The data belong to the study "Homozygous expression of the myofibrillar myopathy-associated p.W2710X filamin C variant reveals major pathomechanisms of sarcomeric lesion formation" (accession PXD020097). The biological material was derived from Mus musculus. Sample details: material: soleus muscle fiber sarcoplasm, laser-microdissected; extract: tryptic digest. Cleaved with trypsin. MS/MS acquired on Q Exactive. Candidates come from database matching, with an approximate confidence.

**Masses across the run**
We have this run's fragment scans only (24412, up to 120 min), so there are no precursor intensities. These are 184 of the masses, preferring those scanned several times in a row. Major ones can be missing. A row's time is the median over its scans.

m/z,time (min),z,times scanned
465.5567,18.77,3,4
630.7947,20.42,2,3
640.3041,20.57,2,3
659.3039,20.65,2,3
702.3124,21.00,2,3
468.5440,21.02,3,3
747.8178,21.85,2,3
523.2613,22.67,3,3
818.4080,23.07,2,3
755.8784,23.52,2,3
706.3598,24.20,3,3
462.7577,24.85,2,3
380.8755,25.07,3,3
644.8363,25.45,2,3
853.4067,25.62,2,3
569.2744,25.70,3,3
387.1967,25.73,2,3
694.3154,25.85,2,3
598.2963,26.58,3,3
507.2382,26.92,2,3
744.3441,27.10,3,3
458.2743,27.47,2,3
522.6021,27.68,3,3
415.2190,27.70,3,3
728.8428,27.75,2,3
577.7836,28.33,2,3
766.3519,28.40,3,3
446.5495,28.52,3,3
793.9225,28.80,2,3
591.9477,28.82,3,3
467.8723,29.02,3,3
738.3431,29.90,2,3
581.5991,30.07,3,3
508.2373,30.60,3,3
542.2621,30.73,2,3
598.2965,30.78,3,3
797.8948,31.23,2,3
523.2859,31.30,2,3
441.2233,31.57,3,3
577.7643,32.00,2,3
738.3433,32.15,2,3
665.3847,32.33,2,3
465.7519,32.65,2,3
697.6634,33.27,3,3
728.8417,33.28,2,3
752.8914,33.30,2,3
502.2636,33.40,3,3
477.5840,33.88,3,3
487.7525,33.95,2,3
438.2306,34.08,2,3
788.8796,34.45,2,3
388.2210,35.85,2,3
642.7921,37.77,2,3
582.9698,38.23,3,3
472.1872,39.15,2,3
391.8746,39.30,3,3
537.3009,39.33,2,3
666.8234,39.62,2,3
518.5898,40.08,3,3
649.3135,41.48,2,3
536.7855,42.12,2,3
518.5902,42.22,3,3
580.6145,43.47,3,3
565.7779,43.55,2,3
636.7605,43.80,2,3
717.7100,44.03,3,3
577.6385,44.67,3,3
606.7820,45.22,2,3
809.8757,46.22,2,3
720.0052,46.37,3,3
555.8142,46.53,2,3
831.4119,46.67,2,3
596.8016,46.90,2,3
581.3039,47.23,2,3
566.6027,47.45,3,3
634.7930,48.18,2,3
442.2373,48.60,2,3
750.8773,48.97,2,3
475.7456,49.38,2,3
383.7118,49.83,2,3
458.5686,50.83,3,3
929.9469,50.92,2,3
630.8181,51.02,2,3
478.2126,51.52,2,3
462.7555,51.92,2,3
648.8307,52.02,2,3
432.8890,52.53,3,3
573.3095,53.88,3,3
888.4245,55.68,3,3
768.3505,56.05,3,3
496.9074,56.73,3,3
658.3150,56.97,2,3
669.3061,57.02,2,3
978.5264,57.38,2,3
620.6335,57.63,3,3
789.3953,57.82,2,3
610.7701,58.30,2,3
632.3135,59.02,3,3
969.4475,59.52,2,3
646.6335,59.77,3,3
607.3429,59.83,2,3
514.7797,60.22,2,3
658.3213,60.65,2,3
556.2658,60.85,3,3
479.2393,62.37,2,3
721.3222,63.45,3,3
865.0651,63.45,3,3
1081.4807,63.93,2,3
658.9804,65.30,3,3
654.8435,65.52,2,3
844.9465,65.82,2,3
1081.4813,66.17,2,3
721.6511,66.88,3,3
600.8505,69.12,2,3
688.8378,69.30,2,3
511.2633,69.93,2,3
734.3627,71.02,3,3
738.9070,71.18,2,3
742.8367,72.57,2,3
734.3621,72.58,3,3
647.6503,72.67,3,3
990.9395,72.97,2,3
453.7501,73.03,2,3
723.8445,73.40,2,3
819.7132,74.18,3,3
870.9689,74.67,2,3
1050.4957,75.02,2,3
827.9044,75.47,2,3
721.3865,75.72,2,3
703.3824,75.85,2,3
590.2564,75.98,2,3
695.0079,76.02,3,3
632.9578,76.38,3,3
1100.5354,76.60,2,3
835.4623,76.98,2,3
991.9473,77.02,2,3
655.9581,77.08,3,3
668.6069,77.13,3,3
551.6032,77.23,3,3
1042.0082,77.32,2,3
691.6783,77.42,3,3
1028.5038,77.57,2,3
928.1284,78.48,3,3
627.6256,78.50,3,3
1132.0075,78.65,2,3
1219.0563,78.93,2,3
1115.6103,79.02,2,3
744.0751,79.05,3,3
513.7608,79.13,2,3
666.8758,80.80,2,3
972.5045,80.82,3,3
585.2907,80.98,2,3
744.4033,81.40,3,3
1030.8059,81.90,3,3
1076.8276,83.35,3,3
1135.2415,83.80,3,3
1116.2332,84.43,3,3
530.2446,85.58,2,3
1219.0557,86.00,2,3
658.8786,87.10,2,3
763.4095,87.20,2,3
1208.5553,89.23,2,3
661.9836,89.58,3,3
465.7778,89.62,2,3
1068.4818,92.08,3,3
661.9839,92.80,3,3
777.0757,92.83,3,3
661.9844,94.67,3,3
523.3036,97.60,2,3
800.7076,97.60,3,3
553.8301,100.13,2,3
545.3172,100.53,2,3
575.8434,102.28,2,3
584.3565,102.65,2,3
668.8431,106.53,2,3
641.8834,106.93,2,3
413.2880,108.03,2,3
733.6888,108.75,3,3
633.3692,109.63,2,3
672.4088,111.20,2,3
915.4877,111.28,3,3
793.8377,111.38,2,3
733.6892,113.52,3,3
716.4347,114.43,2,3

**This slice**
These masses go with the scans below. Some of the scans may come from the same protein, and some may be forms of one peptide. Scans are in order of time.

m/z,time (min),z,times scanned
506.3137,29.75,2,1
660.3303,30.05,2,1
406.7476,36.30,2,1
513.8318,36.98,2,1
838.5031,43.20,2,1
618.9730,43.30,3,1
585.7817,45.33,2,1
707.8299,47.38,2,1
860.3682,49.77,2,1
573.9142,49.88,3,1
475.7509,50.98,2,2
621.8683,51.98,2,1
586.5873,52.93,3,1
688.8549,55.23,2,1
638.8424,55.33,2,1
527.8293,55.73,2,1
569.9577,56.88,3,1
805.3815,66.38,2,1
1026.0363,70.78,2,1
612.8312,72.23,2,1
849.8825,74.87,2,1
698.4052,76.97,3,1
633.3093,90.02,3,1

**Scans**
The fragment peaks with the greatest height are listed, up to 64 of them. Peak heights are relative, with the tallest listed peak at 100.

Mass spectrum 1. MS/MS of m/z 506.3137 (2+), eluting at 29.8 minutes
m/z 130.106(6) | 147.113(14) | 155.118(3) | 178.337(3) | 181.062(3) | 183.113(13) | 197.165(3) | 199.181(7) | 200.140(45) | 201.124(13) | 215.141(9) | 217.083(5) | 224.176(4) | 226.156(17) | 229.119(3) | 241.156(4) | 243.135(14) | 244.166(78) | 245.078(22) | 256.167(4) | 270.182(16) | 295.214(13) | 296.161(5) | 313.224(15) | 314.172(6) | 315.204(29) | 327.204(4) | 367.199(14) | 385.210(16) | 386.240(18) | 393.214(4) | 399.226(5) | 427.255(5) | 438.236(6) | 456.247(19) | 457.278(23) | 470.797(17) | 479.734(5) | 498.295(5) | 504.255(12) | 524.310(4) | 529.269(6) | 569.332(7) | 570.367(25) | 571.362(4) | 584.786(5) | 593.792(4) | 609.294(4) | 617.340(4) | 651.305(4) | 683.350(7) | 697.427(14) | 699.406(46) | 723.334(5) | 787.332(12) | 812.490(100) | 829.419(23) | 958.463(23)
Peak labels: y1 = 147.113 | b2-NH3 = 183.113 | b2 = 200.140 | int LE-CO = 215.141 | y2-H2O = 226.156 | int LE = 243.135 | y2 = 244.166 | int LAA = 256.167 | b3-H2O = 295.214 | int ELA-H2O = 296.161 | b3 = 313.224 | int ELA = 314.172 | y3 = 315.204 | int LAAA = 327.204 | int ELAA = 385.210 | y4 = 386.240 | int LELA = 427.255 | y5 = 457.278 | y9(2+) = 470.797 | y6 = 570.367 | b7 = 697.427 | y7 = 699.406 | y8 = 812.490
Possible identities:
* AKLELAAAPK: 0.99
Source protein: Titin (Ttn, A2ASS6)

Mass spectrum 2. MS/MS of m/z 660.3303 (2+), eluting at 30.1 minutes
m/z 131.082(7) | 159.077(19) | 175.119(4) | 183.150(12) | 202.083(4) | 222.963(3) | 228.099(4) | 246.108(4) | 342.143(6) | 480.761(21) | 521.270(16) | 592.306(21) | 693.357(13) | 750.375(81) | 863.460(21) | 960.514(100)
Peak labels: a2 = 131.082 | b2 = 159.077 | y1 = 175.119 | int SN = 202.083 | b3-H2O = 228.099 | b3 = 246.108 | b4-H2O = 342.143 | y10(2+) = 480.761 | y5 = 521.270 | y6 = 592.306 | y7 = 693.357 | y8 = 750.375 | y9 = 863.460 | y10 = 960.514
Possible identities:
* SASNPLGTASSTAR: 0.99
Source protein: Titin (Ttn, A2ASS6)

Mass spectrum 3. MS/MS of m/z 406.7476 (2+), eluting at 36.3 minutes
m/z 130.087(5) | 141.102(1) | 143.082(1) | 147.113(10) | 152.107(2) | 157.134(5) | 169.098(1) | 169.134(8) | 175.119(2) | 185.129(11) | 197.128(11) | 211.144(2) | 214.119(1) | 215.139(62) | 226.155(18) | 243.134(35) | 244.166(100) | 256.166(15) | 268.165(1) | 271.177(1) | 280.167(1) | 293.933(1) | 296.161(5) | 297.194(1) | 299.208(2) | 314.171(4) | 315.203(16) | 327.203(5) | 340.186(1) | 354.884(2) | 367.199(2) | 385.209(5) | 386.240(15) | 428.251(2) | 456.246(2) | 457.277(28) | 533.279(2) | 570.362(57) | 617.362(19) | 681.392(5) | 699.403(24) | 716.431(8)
Relative to scan 1, this peptide measures about 199.13 Da lighter. Recurring here: that scan's y1, y2, y3, y4, y5, y6 and y7.
Peak labels: y1-NH3 = 130.087 | int AP-CO = 141.102 | int AA = 143.082 | y1 = 147.113 | int LA-CO = 157.134 | int AP = 169.098 | int LA = 185.129 | int AAA = 214.119 | a2 = 215.139 | y2-H2O = 226.155 | b2 = 243.134 | y2 = 244.166 | int LAA = 256.166 | int ELA-H2O = 296.161 | y3-H2O = 297.194 | int ELA = 314.171 | y3 = 315.203 | int LAAA = 327.203 | int ELAA = 385.209 | y4 = 386.240 | y5 = 457.277 | y6 = 570.362 | y7-H2O = 681.392 | y7 = 699.403
Possible identities:
* LELAAAPK: 0.99
Source protein: Titin (Ttn, A2ASS6)

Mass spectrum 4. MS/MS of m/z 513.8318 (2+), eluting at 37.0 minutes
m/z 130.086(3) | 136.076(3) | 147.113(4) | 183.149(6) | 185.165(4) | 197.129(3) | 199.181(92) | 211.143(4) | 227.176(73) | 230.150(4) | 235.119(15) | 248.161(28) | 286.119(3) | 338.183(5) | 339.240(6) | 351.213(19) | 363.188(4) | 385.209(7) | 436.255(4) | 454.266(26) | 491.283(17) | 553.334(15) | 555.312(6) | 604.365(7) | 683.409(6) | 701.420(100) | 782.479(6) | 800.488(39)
Peak labels: y1-NH3 = 130.086 | y1 = 147.113 | int PL-CO = 183.149 | int VP = 197.129 | a2 = 199.181 | int PL = 211.143 | b2 = 227.176 | y2-H2O = 230.150 | y2 = 248.161 | int PLK = 339.240 | y6(2+) = 351.213 | y3 = 363.188 | int PLKD = 454.266 | y4 = 491.283 | int PLKDT = 555.312 | y5 = 604.365 | y6-H2O = 683.409 | y6 = 701.420 | y7-H2O = 782.479 | y7 = 800.488
Possible identities:
* IIVPLKDTK: 0.99
Source protein: Titin (Ttn, A2ASS6)

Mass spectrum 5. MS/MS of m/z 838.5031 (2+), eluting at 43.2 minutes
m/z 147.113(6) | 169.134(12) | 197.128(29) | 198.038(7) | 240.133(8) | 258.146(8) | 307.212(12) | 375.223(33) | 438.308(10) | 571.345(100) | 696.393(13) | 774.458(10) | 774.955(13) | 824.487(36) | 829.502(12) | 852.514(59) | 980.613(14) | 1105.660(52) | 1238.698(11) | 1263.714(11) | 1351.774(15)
Peak labels: y1 = 147.113 | int PV-CO = 169.134 | int PV = 197.128 | y2-H2O = 258.146 | b3-H2O = 307.212 | y3 = 375.223 | b4 = 438.308 | y5 = 571.345 | b6 = 696.393 | y14(2+) = 774.458 | y14(2+) M+1 = 774.955 | b7 = 824.487 | precursor-H2O(2+) = 829.502 | y8 = 852.514 | y9 = 980.613 | b10 = 1105.660 | y11 = 1238.698 | y12 = 1351.774
Possible identities:
* KPVIEEKPAIPVVEK: 0.99
Source protein: Titin (Ttn, A2ASS6)

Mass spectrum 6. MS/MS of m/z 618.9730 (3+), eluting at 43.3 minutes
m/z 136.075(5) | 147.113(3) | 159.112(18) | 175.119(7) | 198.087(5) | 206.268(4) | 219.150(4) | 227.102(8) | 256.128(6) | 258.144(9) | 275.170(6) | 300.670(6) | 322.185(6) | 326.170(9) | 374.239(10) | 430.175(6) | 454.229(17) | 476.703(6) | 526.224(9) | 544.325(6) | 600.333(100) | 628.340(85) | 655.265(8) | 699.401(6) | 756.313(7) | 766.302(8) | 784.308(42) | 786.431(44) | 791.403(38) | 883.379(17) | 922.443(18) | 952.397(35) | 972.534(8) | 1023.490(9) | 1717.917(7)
Peak labels: y1 = 147.113 | int PE = 227.102 | y2-NH3 = 258.144 | y2 = 275.170 | y5(2+) = 300.670 | int VPE = 326.170 | y3 = 374.239 | int PEVQ = 454.229 | b9-H2O(2+) = 476.703 | b5 = 526.224 | y5 = 600.333 | b6 = 655.265 | y6 = 699.401 | a7 = 756.313 | b7-H2O = 766.302 | b7 = 784.308 | y7 = 786.431 | b8 = 883.379 | b9-H2O = 952.397 | y9 = 972.534
Possible identities:
* ASHTEEEVSVSVPEVQK: 0.99
Source protein: Titin (Ttn, A2ASS6)

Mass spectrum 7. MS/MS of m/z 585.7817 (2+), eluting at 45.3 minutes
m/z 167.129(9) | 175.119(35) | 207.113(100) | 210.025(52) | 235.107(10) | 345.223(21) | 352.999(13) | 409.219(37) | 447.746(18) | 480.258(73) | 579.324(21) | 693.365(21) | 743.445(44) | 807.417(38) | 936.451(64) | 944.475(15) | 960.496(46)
Peak labels: y1 = 175.119 | a2 = 207.113 | b2 = 235.107 | y3 = 409.219 | y4 = 480.258 | y5 = 579.324 | y6 = 693.365 | y7 = 807.417 | y8 = 936.451
Possible identities:
* SFENNVASFR: 0.99
Source protein: Titin (Ttn, A2ASS6)

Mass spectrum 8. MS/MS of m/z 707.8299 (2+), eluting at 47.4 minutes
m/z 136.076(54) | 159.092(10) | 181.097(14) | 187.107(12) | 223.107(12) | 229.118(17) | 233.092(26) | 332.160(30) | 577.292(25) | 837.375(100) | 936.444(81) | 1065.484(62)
Peak labels: imm. Y = 136.076 | int SV = 187.107 | a2 = 223.107 | int VE = 229.118 | b2-H2O = 233.092 | b3-H2O = 332.160 | y5 = 577.292 | y7 = 837.375 | y8 = 936.444 | y9 = 1065.484
Possible identities:
* YSVEVMETETAR: 0.90
Source protein: Titin (Ttn, A2ASS6)

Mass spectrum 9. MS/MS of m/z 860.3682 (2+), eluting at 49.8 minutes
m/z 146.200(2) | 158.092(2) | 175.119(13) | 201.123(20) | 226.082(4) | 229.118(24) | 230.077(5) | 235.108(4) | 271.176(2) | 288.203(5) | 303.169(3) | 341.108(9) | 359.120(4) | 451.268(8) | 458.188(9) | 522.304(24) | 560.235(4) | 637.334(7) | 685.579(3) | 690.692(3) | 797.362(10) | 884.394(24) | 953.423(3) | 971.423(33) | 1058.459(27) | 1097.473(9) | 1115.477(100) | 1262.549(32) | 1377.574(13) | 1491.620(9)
Peak labels: y1-NH3 = 158.092 | y1 = 175.119 | a2 = 201.123 | b2 = 229.118 | int ND = 230.077 | int AY = 235.108 | y2-NH3 = 271.176 | y2 = 288.203 | int END-H2O = 341.108 | int END = 359.120 | y3 = 451.268 | b4 = 458.188 | y4 = 522.304 | y5 = 637.334 | y6 = 797.362 | y7 = 884.394 | y8-H2O = 953.423 | y8 = 971.423 | y9 = 1058.459 | y10-H2O = 1097.473 | y10 = 1115.477 | y11 = 1262.549 | y12 = 1377.574 | y13 = 1491.620
Possible identities:
* VENDFGSSSC(+57.02)DAYLR: 0.99
Source protein: Titin (Ttn, A2ASS6)

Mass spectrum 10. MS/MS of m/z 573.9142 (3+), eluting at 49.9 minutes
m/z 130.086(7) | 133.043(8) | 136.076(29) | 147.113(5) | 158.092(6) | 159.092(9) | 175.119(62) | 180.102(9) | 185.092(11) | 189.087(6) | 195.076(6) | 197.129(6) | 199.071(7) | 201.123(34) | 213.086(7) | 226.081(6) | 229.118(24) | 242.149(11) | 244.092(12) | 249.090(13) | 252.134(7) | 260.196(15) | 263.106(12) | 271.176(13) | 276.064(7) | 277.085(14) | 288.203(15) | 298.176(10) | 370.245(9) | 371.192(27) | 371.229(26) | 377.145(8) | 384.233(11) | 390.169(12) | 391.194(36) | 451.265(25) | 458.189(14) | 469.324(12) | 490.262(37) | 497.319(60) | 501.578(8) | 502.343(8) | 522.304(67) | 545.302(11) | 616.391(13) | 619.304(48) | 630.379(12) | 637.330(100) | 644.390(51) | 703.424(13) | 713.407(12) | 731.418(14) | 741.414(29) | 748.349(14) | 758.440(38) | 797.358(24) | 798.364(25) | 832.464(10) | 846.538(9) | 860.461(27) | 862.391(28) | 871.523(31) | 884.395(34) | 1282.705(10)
Same neutral mass as scan 9, in a different charge state and at about the same time. Recurring here: scan 9's b4, y1, y2, y3, y4, y5, y6 and y7.
Peak labels: imm. C(cam) = 133.043 | imm. Y = 136.076 | y1-NH3 = 158.092 | y1 = 175.119 | a2 = 201.123 | b2 = 229.118 | y2-NH3 = 271.176 | y2 = 288.203 | int NDF = 377.145 | y3 = 451.265 | b4 = 458.189 | y4 = 522.304 | y5 = 637.330 | y6 = 797.358 | y7 = 884.395
Possible identities:
* VENDFGSSSC(+57.02)DAYLR: 0.99
Source protein: Titin (Ttn, A2ASS6)
Probable second peptide in the scan: M(+15.99)ELQEIQLK/2 at m/z 574.31, with y1 = 147.113 | y2 = 260.196 | b2 = 277.085 | b3 = 390.169 | y5 = 630.379 | y6 = 758.440 | y7 = 871.523

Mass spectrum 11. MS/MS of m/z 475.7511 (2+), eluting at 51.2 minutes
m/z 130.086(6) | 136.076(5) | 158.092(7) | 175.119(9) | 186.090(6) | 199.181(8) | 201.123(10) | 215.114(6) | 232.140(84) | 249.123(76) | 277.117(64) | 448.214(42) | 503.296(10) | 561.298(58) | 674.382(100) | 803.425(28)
Peak labels: y1-NH3 = 158.092 | y1 = 175.119 | y2-NH3 = 215.114 | y2 = 232.140 | a2 = 249.123 | b2 = 277.117 | y4 = 448.214 | y5 = 561.298 | y6 = 674.382 | y7 = 803.425
Possible identities:
* FEILTDGR: 0.99
Source protein: Titin (Ttn, A2ASS6)

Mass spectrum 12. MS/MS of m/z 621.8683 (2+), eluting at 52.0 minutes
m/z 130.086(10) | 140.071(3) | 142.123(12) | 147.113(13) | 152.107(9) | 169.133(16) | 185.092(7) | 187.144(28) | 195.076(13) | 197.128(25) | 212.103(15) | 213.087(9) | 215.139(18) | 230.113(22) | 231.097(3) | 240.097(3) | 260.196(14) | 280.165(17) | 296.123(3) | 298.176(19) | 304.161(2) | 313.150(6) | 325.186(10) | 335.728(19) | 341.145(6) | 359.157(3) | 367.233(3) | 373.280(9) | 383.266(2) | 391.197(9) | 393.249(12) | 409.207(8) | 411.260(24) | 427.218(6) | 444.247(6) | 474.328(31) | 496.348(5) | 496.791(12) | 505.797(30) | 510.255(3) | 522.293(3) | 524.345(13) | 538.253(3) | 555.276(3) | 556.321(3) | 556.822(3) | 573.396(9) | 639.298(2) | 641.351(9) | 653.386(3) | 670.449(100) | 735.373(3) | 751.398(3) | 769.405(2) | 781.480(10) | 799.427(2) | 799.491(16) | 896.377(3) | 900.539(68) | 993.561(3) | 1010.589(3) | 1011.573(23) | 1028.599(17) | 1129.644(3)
Peak labels: y1-NH3 = 130.086 | y1 = 147.113 | a2 = 187.144 | b2-H2O = 197.128 | int TQ-H2O = 212.103 | int TE-H2O = 213.087 | b2 = 215.139 | int TQ = 230.113 | int TE = 231.097 | y2 = 260.196 | int PVT-H2O = 280.165 | int PVT = 298.176 | b3-H2O = 325.186 | y6(2+) = 335.728 | int QTE-H2O = 341.145 | int QTE = 359.157 | y3 = 373.280 | int PVTL = 411.260 | b4-NH3 = 427.218 | b4 = 444.247 | y4 = 474.328 | y9-H2O(2+) = 505.797 | int PVTLI = 524.345 | b5-H2O = 555.276 | y10-H2O(2+) = 556.321 | y10-H2O(2+) M+1 = 556.822 | y5 = 573.396 | y6 = 670.449 | b7-H2O = 751.398 | b7 = 769.405 | y7-H2O = 781.480 | y7 = 799.491 | y8 = 900.539 | y9-H2O = 1010.589 | y9-NH3 = 1011.573 | y9 = 1028.599 | y10 = 1129.644
Possible identities:
* LTQTEPVTLIK: 0.99
Source protein: Titin (Ttn, A2ASS6)

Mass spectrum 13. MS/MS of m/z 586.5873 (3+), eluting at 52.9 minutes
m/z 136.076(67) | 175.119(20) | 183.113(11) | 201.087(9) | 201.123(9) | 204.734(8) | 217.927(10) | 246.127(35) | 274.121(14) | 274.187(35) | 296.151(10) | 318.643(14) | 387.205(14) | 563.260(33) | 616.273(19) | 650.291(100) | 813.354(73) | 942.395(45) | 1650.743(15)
Peak labels: imm. Y = 136.076 | y1 = 175.119 | int EA = 201.087 | a2 = 246.127 | b2 = 274.121 | y2 = 274.187 | b3 = 387.205 | y4 = 563.260 | b5 = 616.273 | y5 = 650.291 | y6 = 813.354 | y7 = 942.395
Possible identities:
* C(+57.02)LLNDEAEYSC(+57.02)EVR: 0.99
Source protein: Titin (Ttn, A2ASS6)

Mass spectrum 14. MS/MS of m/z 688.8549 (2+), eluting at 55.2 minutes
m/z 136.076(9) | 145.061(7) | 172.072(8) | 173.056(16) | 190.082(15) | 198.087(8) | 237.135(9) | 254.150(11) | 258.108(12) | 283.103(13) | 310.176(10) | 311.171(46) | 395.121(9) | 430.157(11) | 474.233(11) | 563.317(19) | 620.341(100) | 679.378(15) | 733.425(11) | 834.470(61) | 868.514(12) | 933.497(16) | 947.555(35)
Peak labels: imm. Y = 136.076 | a2 = 145.061 | b2 = 173.056 | int PK(+27.99) = 254.150 | int QE = 258.108 | b3-H2O = 283.103 | y2 = 310.176 | int GPK(+27.99) = 311.171 | b4 = 430.157 | int GPK(+27.99)Y = 474.233 | y4 = 563.317 | y5 = 620.341 | y6 = 733.425 | y7 = 834.470 | y8 = 947.555
Possible identities:
* DGQELTLGPK(+27.99)YK: 0.90
Source protein: Titin (Ttn, A2ASS6)

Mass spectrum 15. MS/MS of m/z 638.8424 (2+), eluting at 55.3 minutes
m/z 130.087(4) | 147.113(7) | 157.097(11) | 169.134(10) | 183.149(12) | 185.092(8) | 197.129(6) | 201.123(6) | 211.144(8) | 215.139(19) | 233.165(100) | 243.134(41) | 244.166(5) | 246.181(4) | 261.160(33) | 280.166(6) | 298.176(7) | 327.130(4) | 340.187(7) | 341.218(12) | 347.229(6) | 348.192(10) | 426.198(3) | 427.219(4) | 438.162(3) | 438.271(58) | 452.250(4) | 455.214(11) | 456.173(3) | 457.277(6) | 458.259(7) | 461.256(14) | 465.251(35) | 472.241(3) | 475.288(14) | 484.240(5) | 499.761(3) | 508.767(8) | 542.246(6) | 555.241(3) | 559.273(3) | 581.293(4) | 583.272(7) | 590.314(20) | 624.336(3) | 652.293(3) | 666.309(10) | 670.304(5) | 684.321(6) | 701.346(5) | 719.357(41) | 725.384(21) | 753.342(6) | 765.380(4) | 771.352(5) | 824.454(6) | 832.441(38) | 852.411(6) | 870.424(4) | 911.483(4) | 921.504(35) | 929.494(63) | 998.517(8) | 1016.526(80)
Peak labels: y1-NH3 = 130.087 | y1 = 147.113 | int SP-CO = 157.097 | int PL-CO = 183.149 | int SP = 185.092 | int IS = 201.123 | int PL = 211.144 | a2 = 233.165 | y2 = 246.181 | b2 = 261.160 | int ISP-H2O = 280.166 | int ISP = 298.176 | int PLE = 340.187 | y3 = 347.229 | b3 = 348.192 | int SPLE = 427.219 | int PLED = 455.214 | y4-H2O = 457.277 | y4-NH3 = 458.259 | y8(2+) = 465.251 | y4 = 475.288 | y9-H2O(2+) = 499.761 | y9(2+) = 508.767 | int PLEDQ = 583.272 | y5 = 590.314 | int PLEDQT = 684.321 | y6-H2O = 701.346 | y6 = 719.357 | y7 = 832.441 | y8-H2O = 911.483 | y8 = 929.494 | y9-H2O = 998.517 | y9 = 1016.526
Possible identities:
* FISPLEDQTVK: 0.99
Source protein: Titin (Ttn, A2ASS6)
Probable second peptide in the scan: LEIPVTGEPPPK/2 at m/z 638.86, with b2 = 243.134 | y2 = 244.166 | y3 = 341.218 | y4 = 438.271 | y6 = 624.336 | y7 = 725.384 | y8 = 824.454 | y9 = 921.504

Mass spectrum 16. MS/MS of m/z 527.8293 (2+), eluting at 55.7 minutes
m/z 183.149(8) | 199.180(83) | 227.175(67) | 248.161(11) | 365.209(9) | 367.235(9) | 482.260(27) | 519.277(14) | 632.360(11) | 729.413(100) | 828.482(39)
Compared with scan 4, this peptide measures about 27.99 Da heavier. Recurring here: that scan's b2 and y2. Moved by the same mass, divided by the ion's charge: scan 4's y4 to 519.277, y5 to 632.360, y6 to 729.413, y6(2+) to 365.209, y7 to 828.482.
Peak labels: a2 = 199.180 | b2 = 227.175 | y2 = 248.161 | y6(2+) = 365.209 | int PLK(+27.99) = 367.235 | int PLK(+27.99)D = 482.260 | y4 = 519.277 | y5 = 632.360 | y6 = 729.413 | y7 = 828.482
Possible identities:
* IIVPLK(+27.99)DTK: 0.90
Source protein: Titin (Ttn, A2ASS6)

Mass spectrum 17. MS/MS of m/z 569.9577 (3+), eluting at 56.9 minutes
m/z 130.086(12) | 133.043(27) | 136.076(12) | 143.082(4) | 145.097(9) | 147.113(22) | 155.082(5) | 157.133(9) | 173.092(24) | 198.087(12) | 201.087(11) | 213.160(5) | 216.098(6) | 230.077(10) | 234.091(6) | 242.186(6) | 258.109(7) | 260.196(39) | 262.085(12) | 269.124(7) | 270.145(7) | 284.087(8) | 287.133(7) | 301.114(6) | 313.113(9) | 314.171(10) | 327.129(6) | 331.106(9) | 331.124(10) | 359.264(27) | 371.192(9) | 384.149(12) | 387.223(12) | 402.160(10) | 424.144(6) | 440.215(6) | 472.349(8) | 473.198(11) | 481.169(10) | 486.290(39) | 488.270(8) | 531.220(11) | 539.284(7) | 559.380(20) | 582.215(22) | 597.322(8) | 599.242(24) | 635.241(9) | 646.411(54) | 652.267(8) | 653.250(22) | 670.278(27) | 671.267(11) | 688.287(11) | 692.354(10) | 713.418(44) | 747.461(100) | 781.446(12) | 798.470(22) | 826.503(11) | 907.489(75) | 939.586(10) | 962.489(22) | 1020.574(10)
Peak labels: y1-NH3 = 130.086 | imm. C(cam) = 133.043 | a2 = 145.097 | y1 = 147.113 | b2-H2O = 155.082 | b2 = 173.092 | int TN-H2O = 198.087 | int IV = 213.160 | int TN = 216.098 | int ND = 230.077 | int C(+57.02)T-CO = 234.091 | y2-H2O = 242.186 | y2 = 260.196 | int C(+57.02)T = 262.085 | b3-H2O = 269.124 | b3 = 287.133 | int NDA = 301.114 | int TND-H2O = 313.113 | int TND = 331.124 | y3 = 359.264 | b4-H2O = 384.149 | int SSIV = 387.223 | b4 = 402.160 | y4 = 472.349 | b5 = 473.198 | y5 = 559.380 | b7-H2O = 599.242 | y6 = 646.411 | b8-H2O = 670.278 | b8-NH3 = 671.267 | b8 = 688.287 | y7 = 747.461 | y8 = 907.489 | y9 = 1020.574
Possible identities:
* ATNDAGSALC(+57.02)TSSIVIK: 0.99
Source protein: Titin (Ttn, A2ASS6)

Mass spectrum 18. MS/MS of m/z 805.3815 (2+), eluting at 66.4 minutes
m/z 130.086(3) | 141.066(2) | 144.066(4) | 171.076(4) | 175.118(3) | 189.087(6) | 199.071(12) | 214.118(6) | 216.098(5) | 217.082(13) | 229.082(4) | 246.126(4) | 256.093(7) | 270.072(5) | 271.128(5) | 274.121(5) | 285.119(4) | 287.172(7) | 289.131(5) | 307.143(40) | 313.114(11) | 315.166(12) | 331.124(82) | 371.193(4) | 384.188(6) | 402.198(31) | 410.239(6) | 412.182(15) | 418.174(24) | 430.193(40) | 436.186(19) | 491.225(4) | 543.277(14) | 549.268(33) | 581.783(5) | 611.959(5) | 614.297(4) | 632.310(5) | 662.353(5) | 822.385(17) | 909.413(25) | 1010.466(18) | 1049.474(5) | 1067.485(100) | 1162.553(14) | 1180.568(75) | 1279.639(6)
Peak labels: y1-NH3 = 130.086 | a2 = 189.087 | b2-H2O = 199.071 | int GGV = 214.118 | int TGG = 216.098 | b2 = 217.082 | int C(+57.02)I-CO = 246.126 | b3-H2O = 256.093 | int C(+57.02)I = 274.121 | y2-H2O = 289.131 | y2 = 307.143 | b4-H2O = 313.114 | int TGGV = 315.166 | b4 = 331.124 | a5 = 402.198 | b5-H2O = 412.182 | y3-H2O = 418.174 | b5 = 430.193 | y3 = 436.186 | b6 = 543.277 | y4 = 549.268 | y10-H2O(2+) = 581.783 | y5 = 662.353 | y6 = 822.385 | y7 = 909.413 | y8 = 1010.466 | y9-H2O = 1049.474 | y9 = 1067.485 | y10-H2O = 1162.553 | y10 = 1180.568 | y11 = 1279.639
Possible identities:
* DTGGVLGTSC(+57.02)ILEC(+57.02)K: 0.99
Source protein: Titin (Ttn, A2ASS6)

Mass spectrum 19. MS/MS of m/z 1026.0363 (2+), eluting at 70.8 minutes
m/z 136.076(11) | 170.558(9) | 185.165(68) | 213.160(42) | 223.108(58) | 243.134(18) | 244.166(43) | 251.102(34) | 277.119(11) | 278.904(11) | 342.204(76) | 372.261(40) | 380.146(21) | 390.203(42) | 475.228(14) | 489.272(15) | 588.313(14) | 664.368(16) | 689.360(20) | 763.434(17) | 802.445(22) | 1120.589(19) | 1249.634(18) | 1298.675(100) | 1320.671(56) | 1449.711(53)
Peak labels: imm. Y = 136.076 | a2 = 185.165 | b2 = 213.160 | int IE = 243.134 | y2 = 244.166 | int EF = 277.119 | b3 = 342.204 | y3 = 372.261 | int IEF = 390.203 | b4 = 489.272 | y5 = 664.368 | y6 = 763.434 | y9 = 1120.589 | y10 = 1249.634 | y11 = 1320.671 | y12 = 1449.711
Possible identities:
* VIEFLEAEEVEVYEKPK: 0.99
Source protein: Titin (Ttn, A2ASS6)

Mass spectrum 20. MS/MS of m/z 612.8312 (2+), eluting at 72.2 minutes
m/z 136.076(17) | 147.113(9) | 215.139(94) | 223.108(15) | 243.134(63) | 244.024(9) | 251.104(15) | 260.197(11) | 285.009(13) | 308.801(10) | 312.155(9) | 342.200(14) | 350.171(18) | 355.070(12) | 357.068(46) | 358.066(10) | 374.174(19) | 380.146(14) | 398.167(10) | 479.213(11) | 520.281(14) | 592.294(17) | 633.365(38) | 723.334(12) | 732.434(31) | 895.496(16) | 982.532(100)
Peak labels: imm. Y = 136.076 | y1 = 147.113 | a2 = 215.139 | int SY-CO = 223.108 | b2 = 243.134 | int SY = 251.104 | y2 = 260.197 | b3-H2O = 312.155 | int VIE = 342.200 | int SYV = 350.171 | int IEM = 374.174 | int ESY = 380.146 | int ESYV = 479.213 | y4 = 520.281 | b5 = 592.294 | y5 = 633.365 | y6 = 732.434 | y7 = 895.496 | y8 = 982.532
Possible identities:
* IESYVIEMLK: 0.99
Source protein: Titin (Ttn, A2ASS6)

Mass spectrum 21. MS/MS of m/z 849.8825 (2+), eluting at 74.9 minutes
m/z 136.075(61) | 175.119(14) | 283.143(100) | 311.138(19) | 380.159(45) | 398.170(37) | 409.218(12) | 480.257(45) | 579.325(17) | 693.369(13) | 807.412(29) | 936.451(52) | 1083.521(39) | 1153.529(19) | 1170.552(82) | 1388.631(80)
Against scan 7, the neutral mass is about 528.20 Da heavier. Recurring here: scan 7's y1, y3, y4, y5, y6, y7 and y8.
Peak labels: imm. Y = 136.075 | y1 = 175.119 | a2 = 283.143 | b2 = 311.138 | b3-H2O = 380.159 | b3 = 398.170 | y3 = 409.218 | y4 = 480.257 | y5 = 579.325 | y6 = 693.369 | y7 = 807.412 | y8 = 936.451 | y9 = 1083.521 | y10-NH3 = 1153.529 | y10 = 1170.552 | y12 = 1388.631
Possible identities:
* YFSMSFENNVASFR: 0.99
Source protein: Titin (Ttn, A2ASS6)

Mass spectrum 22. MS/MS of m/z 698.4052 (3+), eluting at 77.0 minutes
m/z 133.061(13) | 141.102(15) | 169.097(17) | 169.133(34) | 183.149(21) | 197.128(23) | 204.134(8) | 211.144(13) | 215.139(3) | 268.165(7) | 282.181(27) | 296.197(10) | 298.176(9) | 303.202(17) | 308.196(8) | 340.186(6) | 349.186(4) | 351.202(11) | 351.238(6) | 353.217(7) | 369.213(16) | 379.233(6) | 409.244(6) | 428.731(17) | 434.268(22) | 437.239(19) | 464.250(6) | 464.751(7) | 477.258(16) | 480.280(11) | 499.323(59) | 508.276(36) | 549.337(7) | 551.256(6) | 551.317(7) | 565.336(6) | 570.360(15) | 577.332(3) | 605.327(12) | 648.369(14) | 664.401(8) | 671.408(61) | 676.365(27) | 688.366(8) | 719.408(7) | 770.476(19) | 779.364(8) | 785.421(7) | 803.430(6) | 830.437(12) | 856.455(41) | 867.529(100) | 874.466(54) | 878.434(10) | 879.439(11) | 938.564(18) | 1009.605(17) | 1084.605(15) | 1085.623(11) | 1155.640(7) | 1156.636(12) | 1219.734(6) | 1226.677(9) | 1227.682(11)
Peak labels: a2 = 141.102 | b2 = 169.097 | int PV-CO = 169.133 | int PI-CO = 183.149 | int PV = 197.128 | y2 = 204.134 | int PI = 211.144 | int APV = 268.165 | int PIA = 282.181 | int PVV = 296.197 | int PVT = 298.176 | y3 = 303.202 | int PPI = 308.196 | int PIE = 340.186 | a4 = 351.238 | int PIAA = 353.217 | int APVT = 369.213 | b4 = 379.233 | int PTPI = 409.244 | y9(2+) = 434.268 | int PPIE = 437.239 | int PAPTP = 464.250 | a5 = 480.280 | y5 = 499.323 | b5 = 508.276 | int PIAAPV = 549.337 | int PTPIAA = 551.317 | int PVTAPV = 565.336 | y6 = 570.360 | a6 = 577.332 | b6 = 605.327 | a7 = 648.369 | y7 = 671.408 | b7 = 676.365 | y8 = 770.476 | b9-H2O = 856.455 | y9 = 867.529 | b9 = 874.466 | y10 = 938.564 | y11 = 1009.605 | b11 = 1084.605 | b12 = 1155.640 | y13 = 1219.734 | b13 = 1226.677 | b13 M+1 = 1227.682
Possible identities:
* APPIEPAPTPIAAPVTAPVVGK: 0.99
Source protein: Titin (Ttn, A2ASS6)

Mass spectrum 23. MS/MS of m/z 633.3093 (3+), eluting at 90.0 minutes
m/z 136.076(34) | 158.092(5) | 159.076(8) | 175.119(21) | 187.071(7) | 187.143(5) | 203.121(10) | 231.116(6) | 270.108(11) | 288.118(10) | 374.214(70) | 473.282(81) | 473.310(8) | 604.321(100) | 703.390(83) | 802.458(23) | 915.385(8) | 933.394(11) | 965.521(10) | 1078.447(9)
Peak labels: imm. Y = 136.076 | y1-NH3 = 158.092 | a2 = 159.076 | y1 = 175.119 | b2 = 187.071 | int VM-CO = 203.121 | int VM = 231.116 | b3-H2O = 270.108 | b3 = 288.118 | y4 = 374.214 | y5 = 473.282 | y6 = 604.321 | y7 = 703.390 | y8 = 802.458 | b9-H2O = 915.385 | b9 = 933.394 | y9 = 965.521 | b10-H2O = 1078.447
Possible identities:
* DATLQDMGTYVVMVGAAR: 0.99
Source protein: Titin (Ttn, A2ASS6)

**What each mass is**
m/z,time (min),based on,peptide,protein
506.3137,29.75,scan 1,AKLELAAAPK,Ttn
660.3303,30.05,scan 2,SASNPLGTASSTAR,Ttn
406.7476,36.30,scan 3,LELAAAPK,Ttn
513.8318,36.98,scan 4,IIVPLKDTK,Ttn
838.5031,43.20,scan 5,KPVIEEKPAIPVVEK,Ttn
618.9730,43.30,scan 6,ASHTEEEVSVSVPEVQK,Ttn
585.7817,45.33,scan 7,SFENNVASFR,Ttn
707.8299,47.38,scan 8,YSVEVMETETAR,Ttn
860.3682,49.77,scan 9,VENDFGSSSC(+57.02)DAYLR,Ttn
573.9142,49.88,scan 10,VENDFGSSSC(+57.02)DAYLR,Ttn
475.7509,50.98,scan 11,FEILTDGR,Ttn
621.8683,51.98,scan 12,LTQTEPVTLIK,Ttn
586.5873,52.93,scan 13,C(+57.02)LLNDEAEYSC(+57.02)EVR,Ttn
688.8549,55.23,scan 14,DGQELTLGPK(+27.99)YK,Ttn
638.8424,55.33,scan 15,FISPLEDQTVK,Ttn
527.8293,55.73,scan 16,IIVPLK(+27.99)DTK,Ttn
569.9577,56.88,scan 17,ATNDAGSALC(+57.02)TSSIVIK,Ttn
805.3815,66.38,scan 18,DTGGVLGTSC(+57.02)ILEC(+57.02)K,Ttn
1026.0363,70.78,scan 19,VIEFLEAEEVEVYEKPK,Ttn
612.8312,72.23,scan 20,IESYVIEMLK,Ttn
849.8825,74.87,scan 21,YFSMSFENNVASFR,Ttn
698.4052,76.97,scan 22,APPIEPAPTPIAAPVTAPVVGK,Ttn
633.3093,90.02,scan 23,DATLQDMGTYVVMVGAAR,Ttn

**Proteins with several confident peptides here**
- Scans 1, 2, 3, 4, 5, 6, 7, 8, 9, 10, 11, 12, 13, 14, 15, 16, 17, 18, 19, 20, 21, 22 and 23: 21 peptides of Titin (Ttn, A2ASS6). These scans cover residues 5503-5514, 6074-6087, 6103-6117, 6696-6710, 7136-7149, 9212-9228, 9538-9548, 10136-10152, 11355-11371, 12441-12455, 12824-12845, 13365-13375, 13903-13914, 14224-14237, 14297-14304, 14401-14418, 14431-14439, 14781-14790 and 15804-15813 of its 35213 residues.